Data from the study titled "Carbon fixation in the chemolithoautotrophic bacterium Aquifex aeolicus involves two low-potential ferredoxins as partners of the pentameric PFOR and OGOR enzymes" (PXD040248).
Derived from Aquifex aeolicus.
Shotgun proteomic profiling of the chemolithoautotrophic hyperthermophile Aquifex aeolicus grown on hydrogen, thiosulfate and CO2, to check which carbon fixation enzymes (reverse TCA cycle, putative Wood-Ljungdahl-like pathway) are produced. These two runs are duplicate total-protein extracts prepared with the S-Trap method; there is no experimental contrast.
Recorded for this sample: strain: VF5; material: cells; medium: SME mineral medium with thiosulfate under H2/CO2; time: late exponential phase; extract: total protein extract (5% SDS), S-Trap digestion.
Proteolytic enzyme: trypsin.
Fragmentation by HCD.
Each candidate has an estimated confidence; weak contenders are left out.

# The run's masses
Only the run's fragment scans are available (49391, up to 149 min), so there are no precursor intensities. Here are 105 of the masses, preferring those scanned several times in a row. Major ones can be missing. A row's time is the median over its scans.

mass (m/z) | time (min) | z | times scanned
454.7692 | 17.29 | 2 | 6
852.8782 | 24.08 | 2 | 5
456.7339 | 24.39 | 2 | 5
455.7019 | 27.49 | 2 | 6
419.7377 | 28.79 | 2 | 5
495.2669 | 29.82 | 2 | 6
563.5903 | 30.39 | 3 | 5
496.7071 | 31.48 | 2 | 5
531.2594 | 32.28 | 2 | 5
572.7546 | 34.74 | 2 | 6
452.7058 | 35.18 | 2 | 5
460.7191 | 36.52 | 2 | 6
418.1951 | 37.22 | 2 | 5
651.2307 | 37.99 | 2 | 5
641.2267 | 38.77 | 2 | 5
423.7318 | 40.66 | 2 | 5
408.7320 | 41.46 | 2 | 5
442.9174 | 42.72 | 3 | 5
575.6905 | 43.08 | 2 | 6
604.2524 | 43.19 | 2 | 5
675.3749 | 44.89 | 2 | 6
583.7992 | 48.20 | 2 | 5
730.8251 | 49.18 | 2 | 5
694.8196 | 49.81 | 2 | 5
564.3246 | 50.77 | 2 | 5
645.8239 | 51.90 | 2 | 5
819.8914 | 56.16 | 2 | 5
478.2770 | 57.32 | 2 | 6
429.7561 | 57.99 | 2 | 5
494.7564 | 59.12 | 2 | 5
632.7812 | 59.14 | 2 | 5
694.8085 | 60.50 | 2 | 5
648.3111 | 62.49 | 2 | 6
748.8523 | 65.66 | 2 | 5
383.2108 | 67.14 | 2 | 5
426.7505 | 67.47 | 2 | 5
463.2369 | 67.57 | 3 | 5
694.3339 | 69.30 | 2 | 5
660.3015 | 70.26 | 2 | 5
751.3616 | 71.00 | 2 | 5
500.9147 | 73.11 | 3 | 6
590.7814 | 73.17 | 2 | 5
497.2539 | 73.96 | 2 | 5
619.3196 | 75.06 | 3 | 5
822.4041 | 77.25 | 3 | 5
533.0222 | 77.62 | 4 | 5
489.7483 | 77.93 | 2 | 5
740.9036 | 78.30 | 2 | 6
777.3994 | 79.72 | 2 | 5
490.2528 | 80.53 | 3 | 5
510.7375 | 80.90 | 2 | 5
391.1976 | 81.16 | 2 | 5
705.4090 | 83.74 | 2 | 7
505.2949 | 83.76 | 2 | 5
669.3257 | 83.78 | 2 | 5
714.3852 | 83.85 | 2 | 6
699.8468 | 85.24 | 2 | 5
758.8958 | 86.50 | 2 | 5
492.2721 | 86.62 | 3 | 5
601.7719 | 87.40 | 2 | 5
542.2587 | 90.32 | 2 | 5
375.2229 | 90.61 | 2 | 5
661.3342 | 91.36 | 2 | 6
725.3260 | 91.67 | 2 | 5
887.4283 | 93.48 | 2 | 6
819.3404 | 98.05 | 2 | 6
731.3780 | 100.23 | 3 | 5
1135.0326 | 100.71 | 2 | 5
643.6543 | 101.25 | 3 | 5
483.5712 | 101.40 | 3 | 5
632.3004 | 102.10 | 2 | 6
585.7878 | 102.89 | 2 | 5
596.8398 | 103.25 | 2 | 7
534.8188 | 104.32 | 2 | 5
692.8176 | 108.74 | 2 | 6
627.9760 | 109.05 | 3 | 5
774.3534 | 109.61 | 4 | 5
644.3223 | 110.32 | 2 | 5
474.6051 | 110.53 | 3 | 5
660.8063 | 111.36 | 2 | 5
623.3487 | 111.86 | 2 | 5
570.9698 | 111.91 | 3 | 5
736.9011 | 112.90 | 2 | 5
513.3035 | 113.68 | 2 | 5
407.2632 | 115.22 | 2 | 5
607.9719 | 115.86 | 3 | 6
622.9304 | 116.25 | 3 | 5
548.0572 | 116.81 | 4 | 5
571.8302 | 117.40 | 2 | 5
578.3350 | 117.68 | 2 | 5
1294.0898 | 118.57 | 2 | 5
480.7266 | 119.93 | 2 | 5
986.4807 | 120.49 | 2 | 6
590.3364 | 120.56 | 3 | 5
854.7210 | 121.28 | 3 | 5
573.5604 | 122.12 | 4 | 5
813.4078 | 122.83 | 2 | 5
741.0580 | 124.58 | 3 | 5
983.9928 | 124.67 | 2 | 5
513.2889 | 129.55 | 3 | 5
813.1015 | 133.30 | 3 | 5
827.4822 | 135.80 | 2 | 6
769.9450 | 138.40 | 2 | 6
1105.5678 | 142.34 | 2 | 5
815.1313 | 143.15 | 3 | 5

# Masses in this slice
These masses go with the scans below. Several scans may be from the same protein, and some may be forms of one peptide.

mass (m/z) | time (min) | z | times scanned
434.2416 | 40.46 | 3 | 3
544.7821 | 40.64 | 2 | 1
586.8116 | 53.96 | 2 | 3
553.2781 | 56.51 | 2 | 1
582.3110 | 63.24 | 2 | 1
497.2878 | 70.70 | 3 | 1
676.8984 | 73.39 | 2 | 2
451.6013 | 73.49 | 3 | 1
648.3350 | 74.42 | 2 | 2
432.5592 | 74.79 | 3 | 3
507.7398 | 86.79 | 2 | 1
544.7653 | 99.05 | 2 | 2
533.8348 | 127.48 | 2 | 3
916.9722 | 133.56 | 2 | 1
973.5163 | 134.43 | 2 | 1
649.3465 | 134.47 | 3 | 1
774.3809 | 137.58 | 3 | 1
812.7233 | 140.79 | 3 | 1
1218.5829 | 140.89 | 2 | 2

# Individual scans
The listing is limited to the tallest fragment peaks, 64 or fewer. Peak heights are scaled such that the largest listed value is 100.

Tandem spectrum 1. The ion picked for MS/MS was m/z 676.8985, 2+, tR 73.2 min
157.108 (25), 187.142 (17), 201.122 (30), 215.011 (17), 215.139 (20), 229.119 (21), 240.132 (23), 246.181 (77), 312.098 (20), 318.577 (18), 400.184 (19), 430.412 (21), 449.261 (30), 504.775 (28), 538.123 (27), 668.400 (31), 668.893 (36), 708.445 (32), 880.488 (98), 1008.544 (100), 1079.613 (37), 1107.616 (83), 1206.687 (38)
Fragment matches:
- 246.181: y2
- 708.445: b6
- 880.488: b8
- 1008.544: b9
- 504.775: b9++
- 1107.616: b10
- 1206.687: b11
- 1079.613: a10
- 400.184: internal VGDQ
Best hit: RPIEIVGDQVVK
P(correct): 0.90
Lower-ranked matches: none

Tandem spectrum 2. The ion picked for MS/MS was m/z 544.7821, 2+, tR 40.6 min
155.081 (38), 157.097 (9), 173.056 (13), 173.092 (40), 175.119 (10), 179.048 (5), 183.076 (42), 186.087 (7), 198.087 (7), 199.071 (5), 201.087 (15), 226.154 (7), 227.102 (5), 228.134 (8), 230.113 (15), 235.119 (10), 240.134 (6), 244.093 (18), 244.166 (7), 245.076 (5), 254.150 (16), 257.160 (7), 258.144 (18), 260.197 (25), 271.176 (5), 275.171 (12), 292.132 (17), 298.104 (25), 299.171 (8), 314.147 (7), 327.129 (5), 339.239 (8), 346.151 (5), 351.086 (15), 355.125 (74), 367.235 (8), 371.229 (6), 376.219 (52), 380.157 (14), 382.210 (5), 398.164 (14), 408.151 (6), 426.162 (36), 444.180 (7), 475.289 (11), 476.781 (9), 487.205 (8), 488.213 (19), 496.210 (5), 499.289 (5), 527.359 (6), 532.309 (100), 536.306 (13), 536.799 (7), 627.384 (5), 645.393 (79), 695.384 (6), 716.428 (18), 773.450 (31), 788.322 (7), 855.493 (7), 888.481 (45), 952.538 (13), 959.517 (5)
Fragment matches:
- 275.171: y2
- 376.219: y3
- 475.289: y4
- 532.309: y5
- 645.393: y6
- 716.428: y7
- 773.450: y8
- 888.481: y9
- 959.517: y10
- 201.087: b2
- 257.160: y2-H2O
- 258.144: y2-NH3
- 627.384: y6-H2O
- 183.076: b2-H2O
- 298.104: b3-H2O
- 355.125: b4-H2O
- 426.162: b5-H2O
- 173.092: a2
- 157.097: internal GV
- 173.056: internal DG
- 230.113: internal TQ
- 244.093: internal ADG
- 299.171: internal GALG
- 371.229: internal LGVT
Best hit: EADGALGVTQK
P(correct): 0.99
Lower-ranked matches: none

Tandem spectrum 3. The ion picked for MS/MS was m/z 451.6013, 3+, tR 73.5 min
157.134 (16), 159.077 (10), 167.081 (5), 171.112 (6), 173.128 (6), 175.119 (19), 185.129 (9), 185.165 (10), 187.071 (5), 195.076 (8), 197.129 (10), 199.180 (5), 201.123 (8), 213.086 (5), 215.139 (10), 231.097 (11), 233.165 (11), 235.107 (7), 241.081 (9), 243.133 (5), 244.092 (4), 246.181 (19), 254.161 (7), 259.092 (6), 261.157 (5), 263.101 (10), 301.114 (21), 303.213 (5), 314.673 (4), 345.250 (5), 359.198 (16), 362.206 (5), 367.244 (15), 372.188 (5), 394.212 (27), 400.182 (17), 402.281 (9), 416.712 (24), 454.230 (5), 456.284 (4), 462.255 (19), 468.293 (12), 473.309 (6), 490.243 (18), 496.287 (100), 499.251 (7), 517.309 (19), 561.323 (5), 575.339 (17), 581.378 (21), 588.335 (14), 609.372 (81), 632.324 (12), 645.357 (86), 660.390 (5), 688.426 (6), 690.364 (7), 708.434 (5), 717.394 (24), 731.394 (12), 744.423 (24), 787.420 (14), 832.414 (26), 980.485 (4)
Fragment matches:
- 246.181: y2
- 345.250: y3
- 173.128: y3++
- 473.309: y4
- 588.335: y5
- 645.357: y6
- 744.423: y7
- 254.161: b2
- 367.244: b3
- 496.287: b4
- 609.372: b5
- 708.434: b6
- 456.284: y4-NH3
- 175.119: b3-H2O++
- 468.293: a4
- 581.378: a5
- 215.139: internal IE-CO
- 243.133: internal IE
- 244.092: internal DQ
- 301.114: internal GDQ
- 400.182: internal VGDQ
Best hit: RPIEIVGDQVVK
P(correct): 0.99
Lower-ranked matches: none

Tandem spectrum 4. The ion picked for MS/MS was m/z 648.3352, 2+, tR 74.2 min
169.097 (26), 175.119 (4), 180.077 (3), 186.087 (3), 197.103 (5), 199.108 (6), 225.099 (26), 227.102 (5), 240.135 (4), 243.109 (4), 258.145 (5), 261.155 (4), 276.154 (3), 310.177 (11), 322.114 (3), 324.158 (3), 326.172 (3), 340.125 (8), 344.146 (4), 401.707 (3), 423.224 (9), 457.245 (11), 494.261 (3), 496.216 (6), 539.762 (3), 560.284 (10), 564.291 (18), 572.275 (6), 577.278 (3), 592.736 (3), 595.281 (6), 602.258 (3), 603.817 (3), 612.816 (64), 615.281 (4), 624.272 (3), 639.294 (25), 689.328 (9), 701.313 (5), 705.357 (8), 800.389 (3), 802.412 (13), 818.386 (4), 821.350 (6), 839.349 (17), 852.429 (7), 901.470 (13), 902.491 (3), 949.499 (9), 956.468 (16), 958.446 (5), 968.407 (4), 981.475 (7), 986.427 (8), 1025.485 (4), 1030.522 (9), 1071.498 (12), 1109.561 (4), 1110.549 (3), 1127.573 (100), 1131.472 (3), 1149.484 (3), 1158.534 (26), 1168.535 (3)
Fragment matches:
- 276.154: y2
- 423.224: y3
- 560.284: y4
- 689.328: y5
- 802.412: y6
- 401.707: y6++
- 901.470: y7
- 1030.522: y8
- 1127.573: y9
- 564.291: y9++
- 612.816: y10++
- 169.097: b2
- 494.261: b5
- 258.145: y2-H2O
- 1109.561: y9-H2O
- 1110.549: y9-NH3
- 603.817: y10-H2O++
- 199.108: internal PE-CO
- 227.102: internal PE
- 324.158: internal PPE
- 326.172: internal PEV
- 705.357: internal PEVIEH
Best hit: APPEVIEHFEK
P(correct): 0.99
Lower-ranked matches: none

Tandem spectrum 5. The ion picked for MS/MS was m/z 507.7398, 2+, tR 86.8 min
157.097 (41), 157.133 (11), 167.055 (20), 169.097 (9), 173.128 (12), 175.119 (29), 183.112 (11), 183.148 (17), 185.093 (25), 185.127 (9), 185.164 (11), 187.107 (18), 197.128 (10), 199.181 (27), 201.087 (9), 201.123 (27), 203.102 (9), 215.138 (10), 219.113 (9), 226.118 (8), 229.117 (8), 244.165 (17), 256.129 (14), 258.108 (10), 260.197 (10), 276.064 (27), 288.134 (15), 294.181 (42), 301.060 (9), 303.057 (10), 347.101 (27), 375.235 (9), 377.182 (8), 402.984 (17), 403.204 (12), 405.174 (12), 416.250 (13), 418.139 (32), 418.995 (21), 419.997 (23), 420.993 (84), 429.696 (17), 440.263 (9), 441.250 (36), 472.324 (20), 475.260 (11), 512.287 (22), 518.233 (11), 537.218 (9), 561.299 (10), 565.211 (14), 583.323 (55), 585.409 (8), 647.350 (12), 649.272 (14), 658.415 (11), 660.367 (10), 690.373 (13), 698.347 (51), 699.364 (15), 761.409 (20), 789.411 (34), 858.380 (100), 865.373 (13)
Fragment matches:
- 294.181: y2
- 441.250: y3
- 512.287: y4
- 583.323: y5
- 698.347: y6
- 858.380: y7
- 429.696: y7++
- 157.097: b2
- 258.108: internal DAA
- 347.101: internal C(+57.02)DA
- 405.174: internal DAAF
- 418.139: internal C(+57.02)DAA
Best hit: GVC(+57.02)DAAFFK
P(correct): 0.99
Lower-ranked matches: none

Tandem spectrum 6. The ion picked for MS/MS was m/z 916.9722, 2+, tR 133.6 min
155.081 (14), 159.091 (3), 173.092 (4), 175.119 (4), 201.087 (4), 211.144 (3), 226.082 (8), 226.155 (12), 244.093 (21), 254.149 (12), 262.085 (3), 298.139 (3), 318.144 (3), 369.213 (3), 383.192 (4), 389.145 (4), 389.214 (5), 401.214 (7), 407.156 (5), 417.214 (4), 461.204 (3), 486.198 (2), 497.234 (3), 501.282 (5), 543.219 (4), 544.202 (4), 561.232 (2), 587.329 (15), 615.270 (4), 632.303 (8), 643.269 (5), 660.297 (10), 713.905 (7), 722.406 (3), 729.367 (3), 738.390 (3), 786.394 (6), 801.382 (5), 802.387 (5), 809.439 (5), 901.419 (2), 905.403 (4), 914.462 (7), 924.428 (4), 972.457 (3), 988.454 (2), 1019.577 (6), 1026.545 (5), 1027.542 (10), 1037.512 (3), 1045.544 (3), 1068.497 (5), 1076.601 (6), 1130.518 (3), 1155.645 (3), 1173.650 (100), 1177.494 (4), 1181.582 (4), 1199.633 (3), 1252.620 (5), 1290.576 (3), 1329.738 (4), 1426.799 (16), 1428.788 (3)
Fragment matches:
- 722.406: y6
- 809.439: y7
- 1019.577: y9
- 1076.601: y10
- 1173.650: y11
- 587.329: y11++
- 1329.738: y13
- 1426.799: y14
- 713.905: y14++
- 244.093: b2
- 407.156: b3
- 561.232: b5
- 660.297: b6
- 501.282: y9-H2O++
- 1155.645: y11-H2O
- 226.082: b2-H2O
- 389.145: b3-H2O
- 486.198: b4-H2O
- 543.219: b5-H2O
- 544.202: b5-NH3
- 643.269: b6-NH3
- 632.303: a6
- 155.081: internal PG
- 211.144: internal PL
- 254.149: internal PGV
- 318.144: internal YPG
- 417.214: internal YPGV
Best hit: ENYPGVPGPLSGYELLK
P(correct): 0.99
Lower-ranked matches: none

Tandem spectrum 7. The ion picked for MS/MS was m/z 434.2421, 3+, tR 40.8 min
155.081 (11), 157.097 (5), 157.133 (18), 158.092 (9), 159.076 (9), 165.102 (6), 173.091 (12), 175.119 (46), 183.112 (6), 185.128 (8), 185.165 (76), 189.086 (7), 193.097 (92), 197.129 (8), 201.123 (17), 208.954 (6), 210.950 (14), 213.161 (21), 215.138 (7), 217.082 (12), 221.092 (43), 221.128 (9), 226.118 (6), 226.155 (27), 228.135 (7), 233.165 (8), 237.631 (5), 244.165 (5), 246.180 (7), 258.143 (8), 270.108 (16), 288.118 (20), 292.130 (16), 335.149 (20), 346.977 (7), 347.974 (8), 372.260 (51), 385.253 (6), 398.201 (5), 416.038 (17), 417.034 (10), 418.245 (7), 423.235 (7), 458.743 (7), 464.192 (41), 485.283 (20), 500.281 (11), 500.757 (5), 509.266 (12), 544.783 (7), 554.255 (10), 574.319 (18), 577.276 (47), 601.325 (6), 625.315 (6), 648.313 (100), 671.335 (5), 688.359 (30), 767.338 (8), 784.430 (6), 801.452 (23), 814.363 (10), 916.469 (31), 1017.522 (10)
Fragment matches:
- 372.260: y3
- 574.319: y5
- 688.359: y6
- 801.452: y7
- 916.469: y8
- 458.743: y8++
- 1017.522: y9
- 509.266: y9++
- 544.783: y10++
- 601.325: y11++
- 213.161: b2
- 500.281: b5
- 671.335: y6-NH3
- 784.430: y7-NH3
- 500.757: y9-NH3++
- 185.165: a2
- 270.108: internal ATD-H2O
- 288.118: internal ATD
Best hit: VIATDLNSDPKK
P(correct): 0.98
Lower-ranked matches: none

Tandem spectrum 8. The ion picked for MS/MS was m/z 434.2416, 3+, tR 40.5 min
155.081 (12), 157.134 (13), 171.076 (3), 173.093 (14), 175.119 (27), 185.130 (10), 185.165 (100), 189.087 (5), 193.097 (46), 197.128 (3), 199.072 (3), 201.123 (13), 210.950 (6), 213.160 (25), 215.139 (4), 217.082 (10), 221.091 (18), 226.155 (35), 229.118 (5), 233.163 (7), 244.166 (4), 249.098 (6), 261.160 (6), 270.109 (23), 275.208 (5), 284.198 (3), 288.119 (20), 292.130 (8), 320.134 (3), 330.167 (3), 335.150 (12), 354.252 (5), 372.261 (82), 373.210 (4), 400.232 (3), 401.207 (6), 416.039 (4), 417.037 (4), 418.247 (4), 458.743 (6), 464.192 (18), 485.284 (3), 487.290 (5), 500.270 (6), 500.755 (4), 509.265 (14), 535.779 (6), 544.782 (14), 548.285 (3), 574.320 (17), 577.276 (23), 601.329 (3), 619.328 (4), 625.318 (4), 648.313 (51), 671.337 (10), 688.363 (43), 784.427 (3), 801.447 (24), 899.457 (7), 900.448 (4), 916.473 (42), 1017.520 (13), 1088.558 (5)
Same precursor as scan 7 and at about the same time. The peaks in common include that scan's y6, y7, y8, y8++, y9, y9++, y10++ and y11++.
Fragment matches:
- 275.208: y2
- 372.261: y3
- 487.290: y4
- 574.320: y5
- 688.363: y6
- 801.447: y7
- 916.473: y8
- 458.743: y8++
- 1017.520: y9
- 509.265: y9++
- 1088.558: y10
- 544.782: y10++
- 601.329: y11++
- 213.160: b2
- 284.198: b3
- 500.270: b5
- 354.252: y3-H2O
- 671.337: y6-NH3
- 784.427: y7-NH3
- 500.755: y9-NH3++
- 535.779: y10-H2O++
- 185.165: a2
- 155.081: internal AT-H2O
- 157.134: internal IA-CO
- 173.093: internal AT
- 185.130: internal IA
- 189.087: internal TD-CO
- 199.072: internal TD-H2O
- 201.123: internal DL-CO
- 217.082: internal TD
- 226.155: internal PK
- 229.118: internal DL
- 270.109: internal ATD-H2O
- 288.119: internal ATD
- 330.167: internal TDL
Best hit: VIATDLNSDPKK
P(correct): 0.99
Lower-ranked matches: none

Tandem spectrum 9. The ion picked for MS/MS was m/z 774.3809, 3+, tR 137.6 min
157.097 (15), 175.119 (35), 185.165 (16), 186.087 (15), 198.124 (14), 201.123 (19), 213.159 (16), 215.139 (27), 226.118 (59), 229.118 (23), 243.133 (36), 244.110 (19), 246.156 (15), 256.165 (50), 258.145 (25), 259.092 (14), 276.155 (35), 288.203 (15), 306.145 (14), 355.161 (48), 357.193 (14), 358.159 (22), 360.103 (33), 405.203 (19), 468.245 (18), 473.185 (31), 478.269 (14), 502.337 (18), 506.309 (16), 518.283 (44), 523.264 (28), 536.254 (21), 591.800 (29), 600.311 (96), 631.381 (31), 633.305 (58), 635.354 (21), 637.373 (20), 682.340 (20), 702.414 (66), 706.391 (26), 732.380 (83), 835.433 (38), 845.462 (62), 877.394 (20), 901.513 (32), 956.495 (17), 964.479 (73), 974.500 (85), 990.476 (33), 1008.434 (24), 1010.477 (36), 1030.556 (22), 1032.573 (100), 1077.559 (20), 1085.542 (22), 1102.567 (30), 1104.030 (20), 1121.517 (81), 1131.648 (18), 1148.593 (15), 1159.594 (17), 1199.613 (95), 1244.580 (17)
Fragment matches:
- 175.119: y1
- 246.156: y2
- 506.309: y4
- 635.354: y5
- 706.391: y6
- 835.433: y7
- 964.479: y8
- 1077.559: y9
- 1148.593: y10
- 226.118: b2
- 1010.477: b10
- 1244.580: b12
- 990.476: y18-NH3++
- 478.269: b5-NH3
- 198.124: a2
Best hit: QPVAVIGDDDYAIEEAEFIAR
P(correct): 0.99
Lower-ranked matches: none

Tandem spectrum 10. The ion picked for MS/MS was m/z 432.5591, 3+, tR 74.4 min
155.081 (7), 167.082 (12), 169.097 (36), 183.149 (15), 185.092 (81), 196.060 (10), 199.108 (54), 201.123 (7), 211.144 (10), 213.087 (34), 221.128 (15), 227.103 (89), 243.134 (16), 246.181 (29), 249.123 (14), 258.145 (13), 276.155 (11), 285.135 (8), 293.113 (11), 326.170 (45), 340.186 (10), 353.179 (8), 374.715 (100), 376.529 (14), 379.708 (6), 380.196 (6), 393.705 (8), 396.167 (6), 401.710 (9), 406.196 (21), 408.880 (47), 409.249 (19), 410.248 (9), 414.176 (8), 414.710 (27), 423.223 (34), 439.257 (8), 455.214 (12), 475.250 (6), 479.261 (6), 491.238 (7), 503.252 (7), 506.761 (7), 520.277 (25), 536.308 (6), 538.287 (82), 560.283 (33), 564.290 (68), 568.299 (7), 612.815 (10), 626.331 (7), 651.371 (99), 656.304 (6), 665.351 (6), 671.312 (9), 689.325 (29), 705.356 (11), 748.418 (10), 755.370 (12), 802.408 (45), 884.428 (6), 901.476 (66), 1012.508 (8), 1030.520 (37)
The same neutral mass as scan 4, at another charge and at about the same time. The peaks in common include that scan's y4, y5, y6, y6++, y7, y8, y9++ and y10++.
Fragment matches:
- 276.155: y2
- 423.223: y3
- 560.283: y4
- 689.325: y5
- 802.408: y6
- 401.710: y6++
- 901.476: y7
- 1030.520: y8
- 564.290: y9++
- 376.529: y9+++
- 612.815: y10++
- 408.880: y10+++
- 169.097: b2
- 258.145: y2-H2O
- 406.196: y3-NH3
- 671.312: y5-H2O
- 1012.508: y8-H2O
- 506.761: y8-H2O++
- 326.170: internal PEV
- 380.196: internal IEH
- 396.167: internal EHF-H2O
- 414.176: internal EHF
- 439.257: internal PEVI
- 479.261: internal VIEH
- 536.308: internal PPEVI
- 568.299: internal PEVIE
- 665.351: internal PPEVIE
- 705.356: internal PEVIEH
Best hit: APPEVIEHFEK
P(correct): 0.99
Lower-ranked matches: none

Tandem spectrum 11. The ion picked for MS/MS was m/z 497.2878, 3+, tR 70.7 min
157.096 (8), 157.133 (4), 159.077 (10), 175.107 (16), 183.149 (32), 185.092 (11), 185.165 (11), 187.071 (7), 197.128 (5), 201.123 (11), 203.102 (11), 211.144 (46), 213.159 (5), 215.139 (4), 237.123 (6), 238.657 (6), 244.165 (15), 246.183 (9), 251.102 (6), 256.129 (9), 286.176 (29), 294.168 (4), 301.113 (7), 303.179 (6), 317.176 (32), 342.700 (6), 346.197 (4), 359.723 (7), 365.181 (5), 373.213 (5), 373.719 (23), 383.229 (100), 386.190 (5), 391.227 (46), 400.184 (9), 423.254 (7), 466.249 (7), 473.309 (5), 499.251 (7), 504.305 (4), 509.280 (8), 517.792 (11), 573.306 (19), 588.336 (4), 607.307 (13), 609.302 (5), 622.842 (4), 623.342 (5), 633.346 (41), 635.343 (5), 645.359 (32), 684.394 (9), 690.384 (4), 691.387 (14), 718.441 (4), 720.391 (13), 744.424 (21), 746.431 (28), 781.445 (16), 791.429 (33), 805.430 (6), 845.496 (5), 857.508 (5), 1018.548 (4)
Relative to scan 1, the neutral mass is about 137.06 Da heavier. Shared peaks include scan 1's y2. Shifted by that mass, divided by the ion's charge: scan 1's b6 to 845.496 (b7 here), b9++ to 573.306 (b10++ here).
Fragment matches:
- 246.183: y2
- 473.309: y4
- 588.336: y5
- 645.359: y6
- 744.424: y7
- 857.508: y8
- 294.168: b2
- 504.305: b4
- 633.346: b5
- 317.176: b5++
- 746.431: b6
- 373.719: b6++
- 845.496: b7
- 423.254: b7++
- 509.280: b9++
- 573.306: b10++
- 622.842: b11++
- 373.213: b3-H2O
- 718.441: a6
- 301.113: internal GDQ
- 400.184: internal VGDQ
- 623.342: b11++ isotope
Best hit: HRPIEIVGDQVVK
P(correct): 0.99
Lower-ranked matches: none

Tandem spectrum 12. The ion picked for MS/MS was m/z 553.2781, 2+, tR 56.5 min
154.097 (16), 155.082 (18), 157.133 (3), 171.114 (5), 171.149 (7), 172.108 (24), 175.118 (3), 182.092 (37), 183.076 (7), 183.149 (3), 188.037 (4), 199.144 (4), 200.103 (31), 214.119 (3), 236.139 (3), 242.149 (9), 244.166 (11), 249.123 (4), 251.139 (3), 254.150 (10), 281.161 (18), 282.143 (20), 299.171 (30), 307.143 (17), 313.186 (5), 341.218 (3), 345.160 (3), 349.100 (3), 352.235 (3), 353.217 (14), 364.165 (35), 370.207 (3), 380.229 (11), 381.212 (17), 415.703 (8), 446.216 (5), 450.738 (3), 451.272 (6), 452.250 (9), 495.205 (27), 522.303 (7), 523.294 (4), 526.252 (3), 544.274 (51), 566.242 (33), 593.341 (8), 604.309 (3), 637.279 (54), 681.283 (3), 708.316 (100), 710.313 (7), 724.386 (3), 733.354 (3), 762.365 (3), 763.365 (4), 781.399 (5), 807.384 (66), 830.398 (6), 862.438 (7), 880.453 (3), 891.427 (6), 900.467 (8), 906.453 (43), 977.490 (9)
Fragment matches:
- 307.143: y2
- 364.165: y3
- 495.205: y4
- 566.242: y5
- 637.279: y6
- 708.316: y7
- 807.384: y8
- 906.453: y9
- 977.490: y10
- 200.103: b2
- 299.171: b3
- 182.092: b2-H2O
- 183.076: b2-NH3
- 281.161: b3-H2O
- 282.143: b3-NH3
- 380.229: b4-H2O
- 381.212: b4-NH3
- 452.250: b5-NH3
- 522.303: b6-H2O
- 593.341: b7-H2O
- 724.386: b8-H2O
- 781.399: b9-H2O
- 172.108: a2
- 544.274: precursor-H2O++
- 171.114: internal AV
- 171.149: internal VV-CO
- 199.144: internal VV
- 214.119: internal AAA
- 242.149: internal VAA
- 313.186: internal VAAA
- 341.218: internal AVVA
- 345.160: internal AAAM
- 349.100: internal MGC(+57.02)
Best hit: QAVVAAAMGC(+57.02)K
P(correct): 0.99
Lower-ranked matches: none

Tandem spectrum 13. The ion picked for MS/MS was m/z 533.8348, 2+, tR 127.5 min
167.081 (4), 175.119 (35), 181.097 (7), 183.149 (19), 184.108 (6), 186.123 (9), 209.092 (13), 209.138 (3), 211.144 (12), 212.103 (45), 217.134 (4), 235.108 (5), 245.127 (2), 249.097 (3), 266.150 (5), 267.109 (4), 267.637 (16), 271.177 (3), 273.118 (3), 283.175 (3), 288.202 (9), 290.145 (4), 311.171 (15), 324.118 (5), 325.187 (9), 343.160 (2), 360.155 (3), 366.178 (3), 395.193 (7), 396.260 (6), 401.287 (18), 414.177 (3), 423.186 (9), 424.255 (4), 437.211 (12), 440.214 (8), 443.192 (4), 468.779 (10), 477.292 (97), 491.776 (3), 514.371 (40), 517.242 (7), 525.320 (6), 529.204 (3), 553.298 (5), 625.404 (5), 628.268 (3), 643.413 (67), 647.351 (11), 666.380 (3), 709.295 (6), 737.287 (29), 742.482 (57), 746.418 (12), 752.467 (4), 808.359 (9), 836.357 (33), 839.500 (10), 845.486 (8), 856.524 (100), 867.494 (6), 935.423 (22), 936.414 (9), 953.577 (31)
Fragment matches:
- 175.119: y1
- 288.202: y2
- 401.287: y3
- 514.371: y4
- 643.413: y5
- 742.482: y6
- 856.524: y7
- 953.577: y8
- 477.292: y8++
- 211.144: b2
- 325.187: b3
- 424.255: b4
- 553.298: b5
- 666.380: b6
- 271.177: y2-NH3
- 625.404: y5-H2O
- 839.500: y7-NH3
- 468.779: y8-NH3++
- 183.149: a2
- 396.260: a4
- 525.320: precursor-NH3++
- 184.108: internal PN-CO
- 212.103: internal PN
- 311.171: internal PNV
- 343.160: internal NVE
- 440.214: internal PNVE
Best hit: LPNVEILLR
P(correct): 0.99
Lower-ranked matches: none

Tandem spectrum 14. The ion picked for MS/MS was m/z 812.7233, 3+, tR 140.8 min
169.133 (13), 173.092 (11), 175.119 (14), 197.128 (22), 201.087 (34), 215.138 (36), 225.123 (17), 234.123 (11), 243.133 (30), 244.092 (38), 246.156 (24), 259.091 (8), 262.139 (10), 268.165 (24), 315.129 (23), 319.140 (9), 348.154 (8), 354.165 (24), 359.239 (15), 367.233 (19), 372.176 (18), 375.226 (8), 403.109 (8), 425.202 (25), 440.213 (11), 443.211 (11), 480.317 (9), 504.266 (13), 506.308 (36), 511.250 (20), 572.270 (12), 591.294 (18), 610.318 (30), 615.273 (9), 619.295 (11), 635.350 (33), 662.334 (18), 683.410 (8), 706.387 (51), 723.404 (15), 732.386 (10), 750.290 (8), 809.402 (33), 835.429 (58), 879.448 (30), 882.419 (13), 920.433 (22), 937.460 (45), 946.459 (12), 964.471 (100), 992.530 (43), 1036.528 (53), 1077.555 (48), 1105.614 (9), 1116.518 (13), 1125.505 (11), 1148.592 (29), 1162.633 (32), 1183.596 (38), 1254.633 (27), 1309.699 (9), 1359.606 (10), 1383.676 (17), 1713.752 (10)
Relative to scan 9, this peptide measures about 115.03 Da heavier. Shared peaks include scan 9's y2, y4, y5, y6, y7, y8, y9 and y10. Shifted by that mass: scan 9's b10 to 1125.505 (b11 here), b12 to 1359.606 (b13 here).
Fragment matches:
- 175.119: y1
- 246.156: y2
- 359.239: y3
- 506.308: y4
- 635.350: y5
- 706.387: y6
- 835.429: y7
- 964.471: y8
- 1077.555: y9
- 1148.592: y10
- 1713.752: y15
- 244.092: b2
- 440.213: b4
- 511.250: b5
- 610.318: b6
- 723.404: b7
- 1125.505: b11
- 1359.606: b13
- 946.459: y8-H2O
- 268.165: internal PVA
- 348.154: internal AEF
- 367.233: internal PVAV
- 403.109: internal GDDD
- 480.317: internal PVAVI
Best hit: DQPVAVIGDDDYAIEEAEFIAR
P(correct): 0.99
Lower-ranked matches: none
Probably mixed in: ELEAFVQFASELDK, 2+, precursor 813.41. Ions: b2 243.133, y2 262.139, b3 372.176, b4 443.211, y4 504.266, y5 591.294, y6 662.334, y7 809.402, y8 937.460, y9 1036.528, y10 1183.596, y11 1254.633, y12 1383.676

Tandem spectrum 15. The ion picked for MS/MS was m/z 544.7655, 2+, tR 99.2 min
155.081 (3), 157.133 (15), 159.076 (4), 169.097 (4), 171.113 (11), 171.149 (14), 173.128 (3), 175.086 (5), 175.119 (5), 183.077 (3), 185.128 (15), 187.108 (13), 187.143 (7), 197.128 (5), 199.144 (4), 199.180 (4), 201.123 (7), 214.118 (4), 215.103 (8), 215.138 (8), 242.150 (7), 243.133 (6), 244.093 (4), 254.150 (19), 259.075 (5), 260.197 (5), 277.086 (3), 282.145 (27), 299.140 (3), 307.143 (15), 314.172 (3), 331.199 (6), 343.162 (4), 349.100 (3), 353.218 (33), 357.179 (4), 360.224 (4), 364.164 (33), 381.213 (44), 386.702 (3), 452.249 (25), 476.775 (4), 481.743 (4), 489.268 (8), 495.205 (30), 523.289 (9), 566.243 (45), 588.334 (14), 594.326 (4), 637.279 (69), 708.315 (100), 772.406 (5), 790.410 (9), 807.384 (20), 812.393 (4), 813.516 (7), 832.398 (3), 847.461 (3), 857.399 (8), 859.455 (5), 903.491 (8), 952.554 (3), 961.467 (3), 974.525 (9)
Compared with scan 12, the neutral mass is about 17.03 Da lighter. Recurring here: scan 12's y2, y3, y4, y5, y6, y7 and y8. Moved by the same mass: scan 12's b2 to 183.077, b3 to 282.145.
Fragment matches:
- 307.143: y2
- 364.164: y3
- 495.205: y4
- 566.243: y5
- 637.279: y6
- 708.315: y7
- 807.384: y8
- 183.077: b2
- 282.145: b3
- 381.213: b4
- 452.249: b5
- 523.289: b6
- 594.326: b7
- 155.081: a2
- 254.150: a3
- 353.218: a4
- 171.113: internal AV
- 171.149: internal VV-CO
- 199.144: internal VV
- 214.118: internal AAA
- 242.150: internal VAA
- 349.100: internal MGC(+57.02)
Best hit: (-17.03)-QAVVAAAMGC(+57.02)K
P(correct): 0.99
Lower-ranked matches: none

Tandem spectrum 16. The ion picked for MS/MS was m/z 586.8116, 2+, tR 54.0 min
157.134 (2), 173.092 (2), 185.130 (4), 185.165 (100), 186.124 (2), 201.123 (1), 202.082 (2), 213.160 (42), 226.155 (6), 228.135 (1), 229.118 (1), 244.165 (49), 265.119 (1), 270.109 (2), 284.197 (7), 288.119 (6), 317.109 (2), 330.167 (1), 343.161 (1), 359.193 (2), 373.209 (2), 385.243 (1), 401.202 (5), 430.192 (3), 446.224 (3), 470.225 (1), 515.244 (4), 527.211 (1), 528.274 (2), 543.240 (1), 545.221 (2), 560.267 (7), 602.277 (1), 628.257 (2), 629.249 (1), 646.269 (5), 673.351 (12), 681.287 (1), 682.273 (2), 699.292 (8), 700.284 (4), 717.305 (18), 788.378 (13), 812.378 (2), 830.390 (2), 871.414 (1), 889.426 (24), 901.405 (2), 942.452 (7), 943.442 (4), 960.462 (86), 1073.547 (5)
Against scan 8, the neutral mass is about 128.09 Da lighter. The peaks in common include scan 8's b2 and b3. Shifted by that mass: scan 8's y3 to 244.165 (y2 here), y4 to 359.193 (y3 here), y5 to 446.224 (y4 here), y6 to 560.267 (y5 here), y7 to 673.351 (y6 here).
Fragment matches:
- 244.165: y2
- 359.193: y3
- 446.224: y4
- 560.267: y5
- 673.351: y6
- 788.378: y7
- 889.426: y8
- 960.462: y9
- 1073.547: y10
- 213.160: b2
- 284.197: b3
- 385.243: b4
- 226.155: y2-H2O
- 543.240: y5-NH3
- 871.414: y8-H2O
- 942.452: y9-H2O
- 943.442: y9-NH3
- 528.274: y10-H2O++
- 185.165: a2
- 173.092: internal AT
- 201.123: internal DL-CO
- 202.082: internal NS
- 228.135: internal LN
- 229.118: internal DL
- 270.109: internal ATD-H2O
- 288.119: internal ATD
- 317.109: internal NSD
- 330.167: internal TDL
- 343.161: internal DLN
- 401.202: internal IATD
- 430.192: internal DLNS
Best hit: VIATDLNSDPK
P(correct): 0.99
Lower-ranked matches: none

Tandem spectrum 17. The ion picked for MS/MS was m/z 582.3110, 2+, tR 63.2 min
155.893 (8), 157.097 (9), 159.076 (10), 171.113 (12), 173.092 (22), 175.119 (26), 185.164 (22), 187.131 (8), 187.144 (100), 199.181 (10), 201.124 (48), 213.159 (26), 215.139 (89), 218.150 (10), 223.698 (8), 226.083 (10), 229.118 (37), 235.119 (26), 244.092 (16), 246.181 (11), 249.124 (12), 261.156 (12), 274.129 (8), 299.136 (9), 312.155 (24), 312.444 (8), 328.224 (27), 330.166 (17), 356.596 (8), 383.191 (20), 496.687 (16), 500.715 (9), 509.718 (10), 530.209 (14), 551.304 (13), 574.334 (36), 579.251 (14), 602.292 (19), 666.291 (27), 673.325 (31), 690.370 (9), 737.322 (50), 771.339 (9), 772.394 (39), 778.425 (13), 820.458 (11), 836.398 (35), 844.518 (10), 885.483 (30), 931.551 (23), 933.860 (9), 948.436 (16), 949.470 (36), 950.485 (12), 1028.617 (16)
Fragment matches:
- 175.119: y1
- 579.251: y5
- 666.291: y6
- 737.322: y7
- 836.398: y8
- 949.470: y9
- 215.139: b2
- 328.224: b3
- 602.292: y6-CH4SO
- 673.325: y7-CH4SO
- 772.394: y8-CH4SO
- 885.483: y9-CH4SO
- 187.144: a2
Best hit: TIIVASGAM(+15.99)ER
P(correct): 0.90
Lower-ranked matches: none

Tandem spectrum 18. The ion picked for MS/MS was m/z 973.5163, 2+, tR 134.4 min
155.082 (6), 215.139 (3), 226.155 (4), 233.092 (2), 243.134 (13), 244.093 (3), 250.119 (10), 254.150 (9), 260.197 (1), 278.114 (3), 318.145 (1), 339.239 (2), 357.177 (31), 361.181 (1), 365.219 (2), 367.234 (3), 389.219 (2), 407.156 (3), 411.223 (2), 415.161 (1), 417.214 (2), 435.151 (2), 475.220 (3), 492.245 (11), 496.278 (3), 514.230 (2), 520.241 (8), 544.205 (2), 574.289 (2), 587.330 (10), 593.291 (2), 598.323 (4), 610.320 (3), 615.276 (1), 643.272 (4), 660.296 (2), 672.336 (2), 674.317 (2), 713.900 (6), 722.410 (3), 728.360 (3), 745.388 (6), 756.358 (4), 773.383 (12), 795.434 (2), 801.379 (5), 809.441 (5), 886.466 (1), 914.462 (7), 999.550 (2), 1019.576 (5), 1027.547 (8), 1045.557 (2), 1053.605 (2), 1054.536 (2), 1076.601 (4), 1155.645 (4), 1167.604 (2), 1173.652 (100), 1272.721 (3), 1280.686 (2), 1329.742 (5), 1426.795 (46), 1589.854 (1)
Relative to scan 6, the neutral mass is about 113.09 Da heavier. The peaks in common include that scan's y7, y9, y10, y11, y11++, y13, y14 and y14++. Shifted by that mass: that scan's b2 to 357.177 (b3 here), b3 to 520.241 (b4 here), b5 to 674.317 (b6 here), b6 to 773.383 (b7 here).
Fragment matches:
- 260.197: y2
- 722.410: y6
- 809.441: y7
- 1019.576: y9
- 1076.601: y10
- 1173.652: y11
- 587.330: y11++
- 1272.721: y12
- 1329.742: y13
- 1426.795: y14
- 713.900: y14++
- 1589.854: y15
- 795.434: y15++
- 243.134: b2
- 357.177: b3
- 520.241: b4
- 674.317: b6
- 773.383: b7
- 1155.645: y11-H2O
- 756.358: b7-NH3
- 215.139: a2
- 492.245: a4
- 745.388: a7
- 155.082: internal PG
- 244.093: internal EN
- 250.119: internal NY-CO
- 254.150: internal PGV
- 278.114: internal NY
- 318.145: internal YPG
- 365.219: internal PGPL
- 407.156: internal ENY
- 417.214: internal YPGV
Best hit: IENYPGVPGPLSGYELLK
P(correct): 0.99
Lower-ranked matches: none

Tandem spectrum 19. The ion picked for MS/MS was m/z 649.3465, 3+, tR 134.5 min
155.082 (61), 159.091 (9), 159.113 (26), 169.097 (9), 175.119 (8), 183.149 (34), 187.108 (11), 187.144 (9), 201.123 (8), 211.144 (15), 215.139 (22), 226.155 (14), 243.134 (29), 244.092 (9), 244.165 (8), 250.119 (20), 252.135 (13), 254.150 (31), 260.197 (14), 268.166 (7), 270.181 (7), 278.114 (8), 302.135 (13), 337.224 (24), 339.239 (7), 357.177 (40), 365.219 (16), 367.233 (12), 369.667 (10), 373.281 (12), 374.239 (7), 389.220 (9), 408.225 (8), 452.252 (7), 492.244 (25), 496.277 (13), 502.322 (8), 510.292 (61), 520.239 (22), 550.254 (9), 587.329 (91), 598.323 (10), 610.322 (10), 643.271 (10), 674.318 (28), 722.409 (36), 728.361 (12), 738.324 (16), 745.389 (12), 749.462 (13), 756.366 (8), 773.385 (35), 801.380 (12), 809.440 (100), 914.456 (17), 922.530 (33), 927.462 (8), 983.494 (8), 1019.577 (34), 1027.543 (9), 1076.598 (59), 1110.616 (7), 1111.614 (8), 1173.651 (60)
Same neutral mass as scan 18, at another charge and at about the same time. The peaks in common include that scan's b7, y2, y6, y7, y9, y10, y11 and y11++.
Fragment matches:
- 260.197: y2
- 373.281: y3
- 187.144: y3++
- 502.322: y4
- 722.409: y6
- 809.440: y7
- 922.530: y8
- 1019.577: y9
- 510.292: y9++
- 1076.598: y10
- 1173.651: y11
- 587.329: y11++
- 243.134: b2
- 357.177: b3
- 520.239: b4
- 674.318: b6
- 773.385: b7
- 927.462: b9
- 215.139: a2
- 492.244: a4
- 745.389: a7
- 155.082: internal PG
- 183.149: internal PL-CO
- 201.123: internal LS
- 211.144: internal PL
- 244.092: internal EN
- 250.119: internal NY-CO
- 252.135: internal PGP
- 254.150: internal PGV
- 268.166: internal GPL
- 278.114: internal NY
- 365.219: internal PGPL
- 408.225: internal PGVPG
- 452.252: internal PGPLS
Best hit: IENYPGVPGPLSGYELLK
P(correct): 0.99
Lower-ranked matches: none

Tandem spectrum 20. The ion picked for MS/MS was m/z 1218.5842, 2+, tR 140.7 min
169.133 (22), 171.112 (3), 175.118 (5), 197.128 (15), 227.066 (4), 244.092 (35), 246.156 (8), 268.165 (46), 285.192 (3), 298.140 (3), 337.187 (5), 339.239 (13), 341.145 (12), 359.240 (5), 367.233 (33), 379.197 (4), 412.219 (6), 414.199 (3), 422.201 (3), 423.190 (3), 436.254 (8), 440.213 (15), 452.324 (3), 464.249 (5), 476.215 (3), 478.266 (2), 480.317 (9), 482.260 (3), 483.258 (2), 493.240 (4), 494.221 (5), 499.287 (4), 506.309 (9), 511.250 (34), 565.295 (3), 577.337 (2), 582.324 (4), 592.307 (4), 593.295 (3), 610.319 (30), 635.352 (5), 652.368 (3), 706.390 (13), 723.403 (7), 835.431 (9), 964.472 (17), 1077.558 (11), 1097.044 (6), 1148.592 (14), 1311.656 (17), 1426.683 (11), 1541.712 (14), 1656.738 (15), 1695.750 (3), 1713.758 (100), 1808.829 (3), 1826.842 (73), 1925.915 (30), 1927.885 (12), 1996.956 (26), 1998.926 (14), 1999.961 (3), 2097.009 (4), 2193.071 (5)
The same neutral mass as scan 14, at another charge and at about the same time. The peaks in common include that scan's y4, y5, y6, y7, y8, y9, y10 and y15.
Fragment matches:
- 175.118: y1
- 246.156: y2
- 359.240: y3
- 506.309: y4
- 635.352: y5
- 706.390: y6
- 835.431: y7
- 964.472: y8
- 1077.558: y9
- 1148.592: y10
- 1311.656: y11
- 1426.683: y12
- 1541.712: y13
- 1656.738: y14
- 1713.758: y15
- 1826.842: y16
- 1925.915: y17
- 1996.956: y18
- 2193.071: y20
- 1097.044: y20++
- 244.092: b2
- 341.145: b3
- 440.213: b4
- 511.250: b5
- 610.319: b6
- 723.403: b7
- 1695.750: y15-H2O
- 1808.829: y16-H2O
- 227.066: b2-NH3
- 422.201: b4-H2O
- 423.190: b4-NH3
- 493.240: b5-H2O
- 494.221: b5-NH3
- 592.307: b6-H2O
- 593.295: b6-NH3
- 412.219: a4
- 483.258: a5
- 582.324: a6
- 169.133: internal PV-CO
- 171.112: internal VA
- 197.128: internal PV
- 268.165: internal PVA
- 367.233: internal PVAV
- 480.317: internal PVAVI
Best hit: DQPVAVIGDDDYAIEEAEFIAR
P(correct): 0.99
Lower-ranked matches: none

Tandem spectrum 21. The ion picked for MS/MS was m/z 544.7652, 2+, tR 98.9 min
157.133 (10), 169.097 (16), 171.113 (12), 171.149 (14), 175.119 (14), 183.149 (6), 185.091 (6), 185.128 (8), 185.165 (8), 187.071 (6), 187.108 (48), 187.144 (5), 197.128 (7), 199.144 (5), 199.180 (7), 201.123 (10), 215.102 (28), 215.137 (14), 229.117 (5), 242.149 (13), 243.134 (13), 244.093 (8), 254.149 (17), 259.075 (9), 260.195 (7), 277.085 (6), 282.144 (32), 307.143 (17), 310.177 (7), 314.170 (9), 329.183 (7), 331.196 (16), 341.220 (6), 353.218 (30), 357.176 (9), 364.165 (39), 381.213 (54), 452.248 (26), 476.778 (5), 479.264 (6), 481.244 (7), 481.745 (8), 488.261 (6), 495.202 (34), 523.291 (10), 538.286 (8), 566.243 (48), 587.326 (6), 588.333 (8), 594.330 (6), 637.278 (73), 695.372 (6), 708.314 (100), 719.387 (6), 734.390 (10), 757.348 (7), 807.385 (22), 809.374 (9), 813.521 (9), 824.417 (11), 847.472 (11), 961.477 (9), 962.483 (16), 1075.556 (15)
The same precursor as scan 15 and at about the same time. The peaks in common include that scan's b7, y2, y3, y4, y5, y6, y7 and y8.
Fragment matches:
- 307.143: y2
- 364.165: y3
- 495.202: y4
- 566.243: y5
- 637.278: y6
- 708.314: y7
- 807.385: y8
- 282.144: b3
- 381.213: b4
- 452.248: b5
- 523.291: b6
- 594.330: b7
- 254.149: a3
- 353.218: a4
- 171.113: internal AV
- 171.149: internal VV-CO
- 199.144: internal VV
- 242.149: internal VAA
- 341.220: internal AVVA
Best hit: (-17.03)-QAVVAAAMGC(+57.02)K
P(correct): 0.99
Lower-ranked matches: none

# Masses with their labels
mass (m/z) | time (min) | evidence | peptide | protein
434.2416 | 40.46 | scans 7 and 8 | VIATDLNSDPKK | trxB
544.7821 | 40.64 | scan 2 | EADGALGVTQK | trxB
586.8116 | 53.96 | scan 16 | VIATDLNSDPK | trxB
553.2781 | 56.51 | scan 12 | QAVVAAAMGC(+57.02)K | trxB
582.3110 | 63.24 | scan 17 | TIIVASGAM(+15.99)ER | trxB
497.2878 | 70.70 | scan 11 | HRPIEIVGDQVVK | trxB
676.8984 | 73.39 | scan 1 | RPIEIVGDQVVK | trxB
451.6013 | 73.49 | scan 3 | RPIEIVGDQVVK | trxB
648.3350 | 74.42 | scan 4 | APPEVIEHFEK | trxB
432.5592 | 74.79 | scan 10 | APPEVIEHFEK | trxB
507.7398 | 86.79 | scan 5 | GVC(+57.02)DAAFFK | trxB
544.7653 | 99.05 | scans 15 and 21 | (-17.03)-QAVVAAAMGC(+57.02)K | trxB
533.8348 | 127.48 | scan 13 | LPNVEILLR | trxB
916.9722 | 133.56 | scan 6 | ENYPGVPGPLSGYELLK | trxB
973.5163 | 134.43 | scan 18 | IENYPGVPGPLSGYELLK | trxB
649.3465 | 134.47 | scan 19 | IENYPGVPGPLSGYELLK | trxB
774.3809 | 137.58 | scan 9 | QPVAVIGDDDYAIEEAEFIAR | trxB
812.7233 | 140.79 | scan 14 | DQPVAVIGDDDYAIEEAEFIAR | trxB
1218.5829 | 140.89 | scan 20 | DQPVAVIGDDDYAIEEAEFIAR | trxB

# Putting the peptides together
- Scans 1, 2, 3, 4, 5, 6, 7, 8, 9, 10, 11, 12, 13, 14, 15, 16, 17, 18, 19, 20 and 21: 14 peptides of Thioredoxin reductase (trxB, O66790). These scans cover residues 45-73, 91-102, 115-125, 144-174, 190-222 and 294-304 of its 323 residues.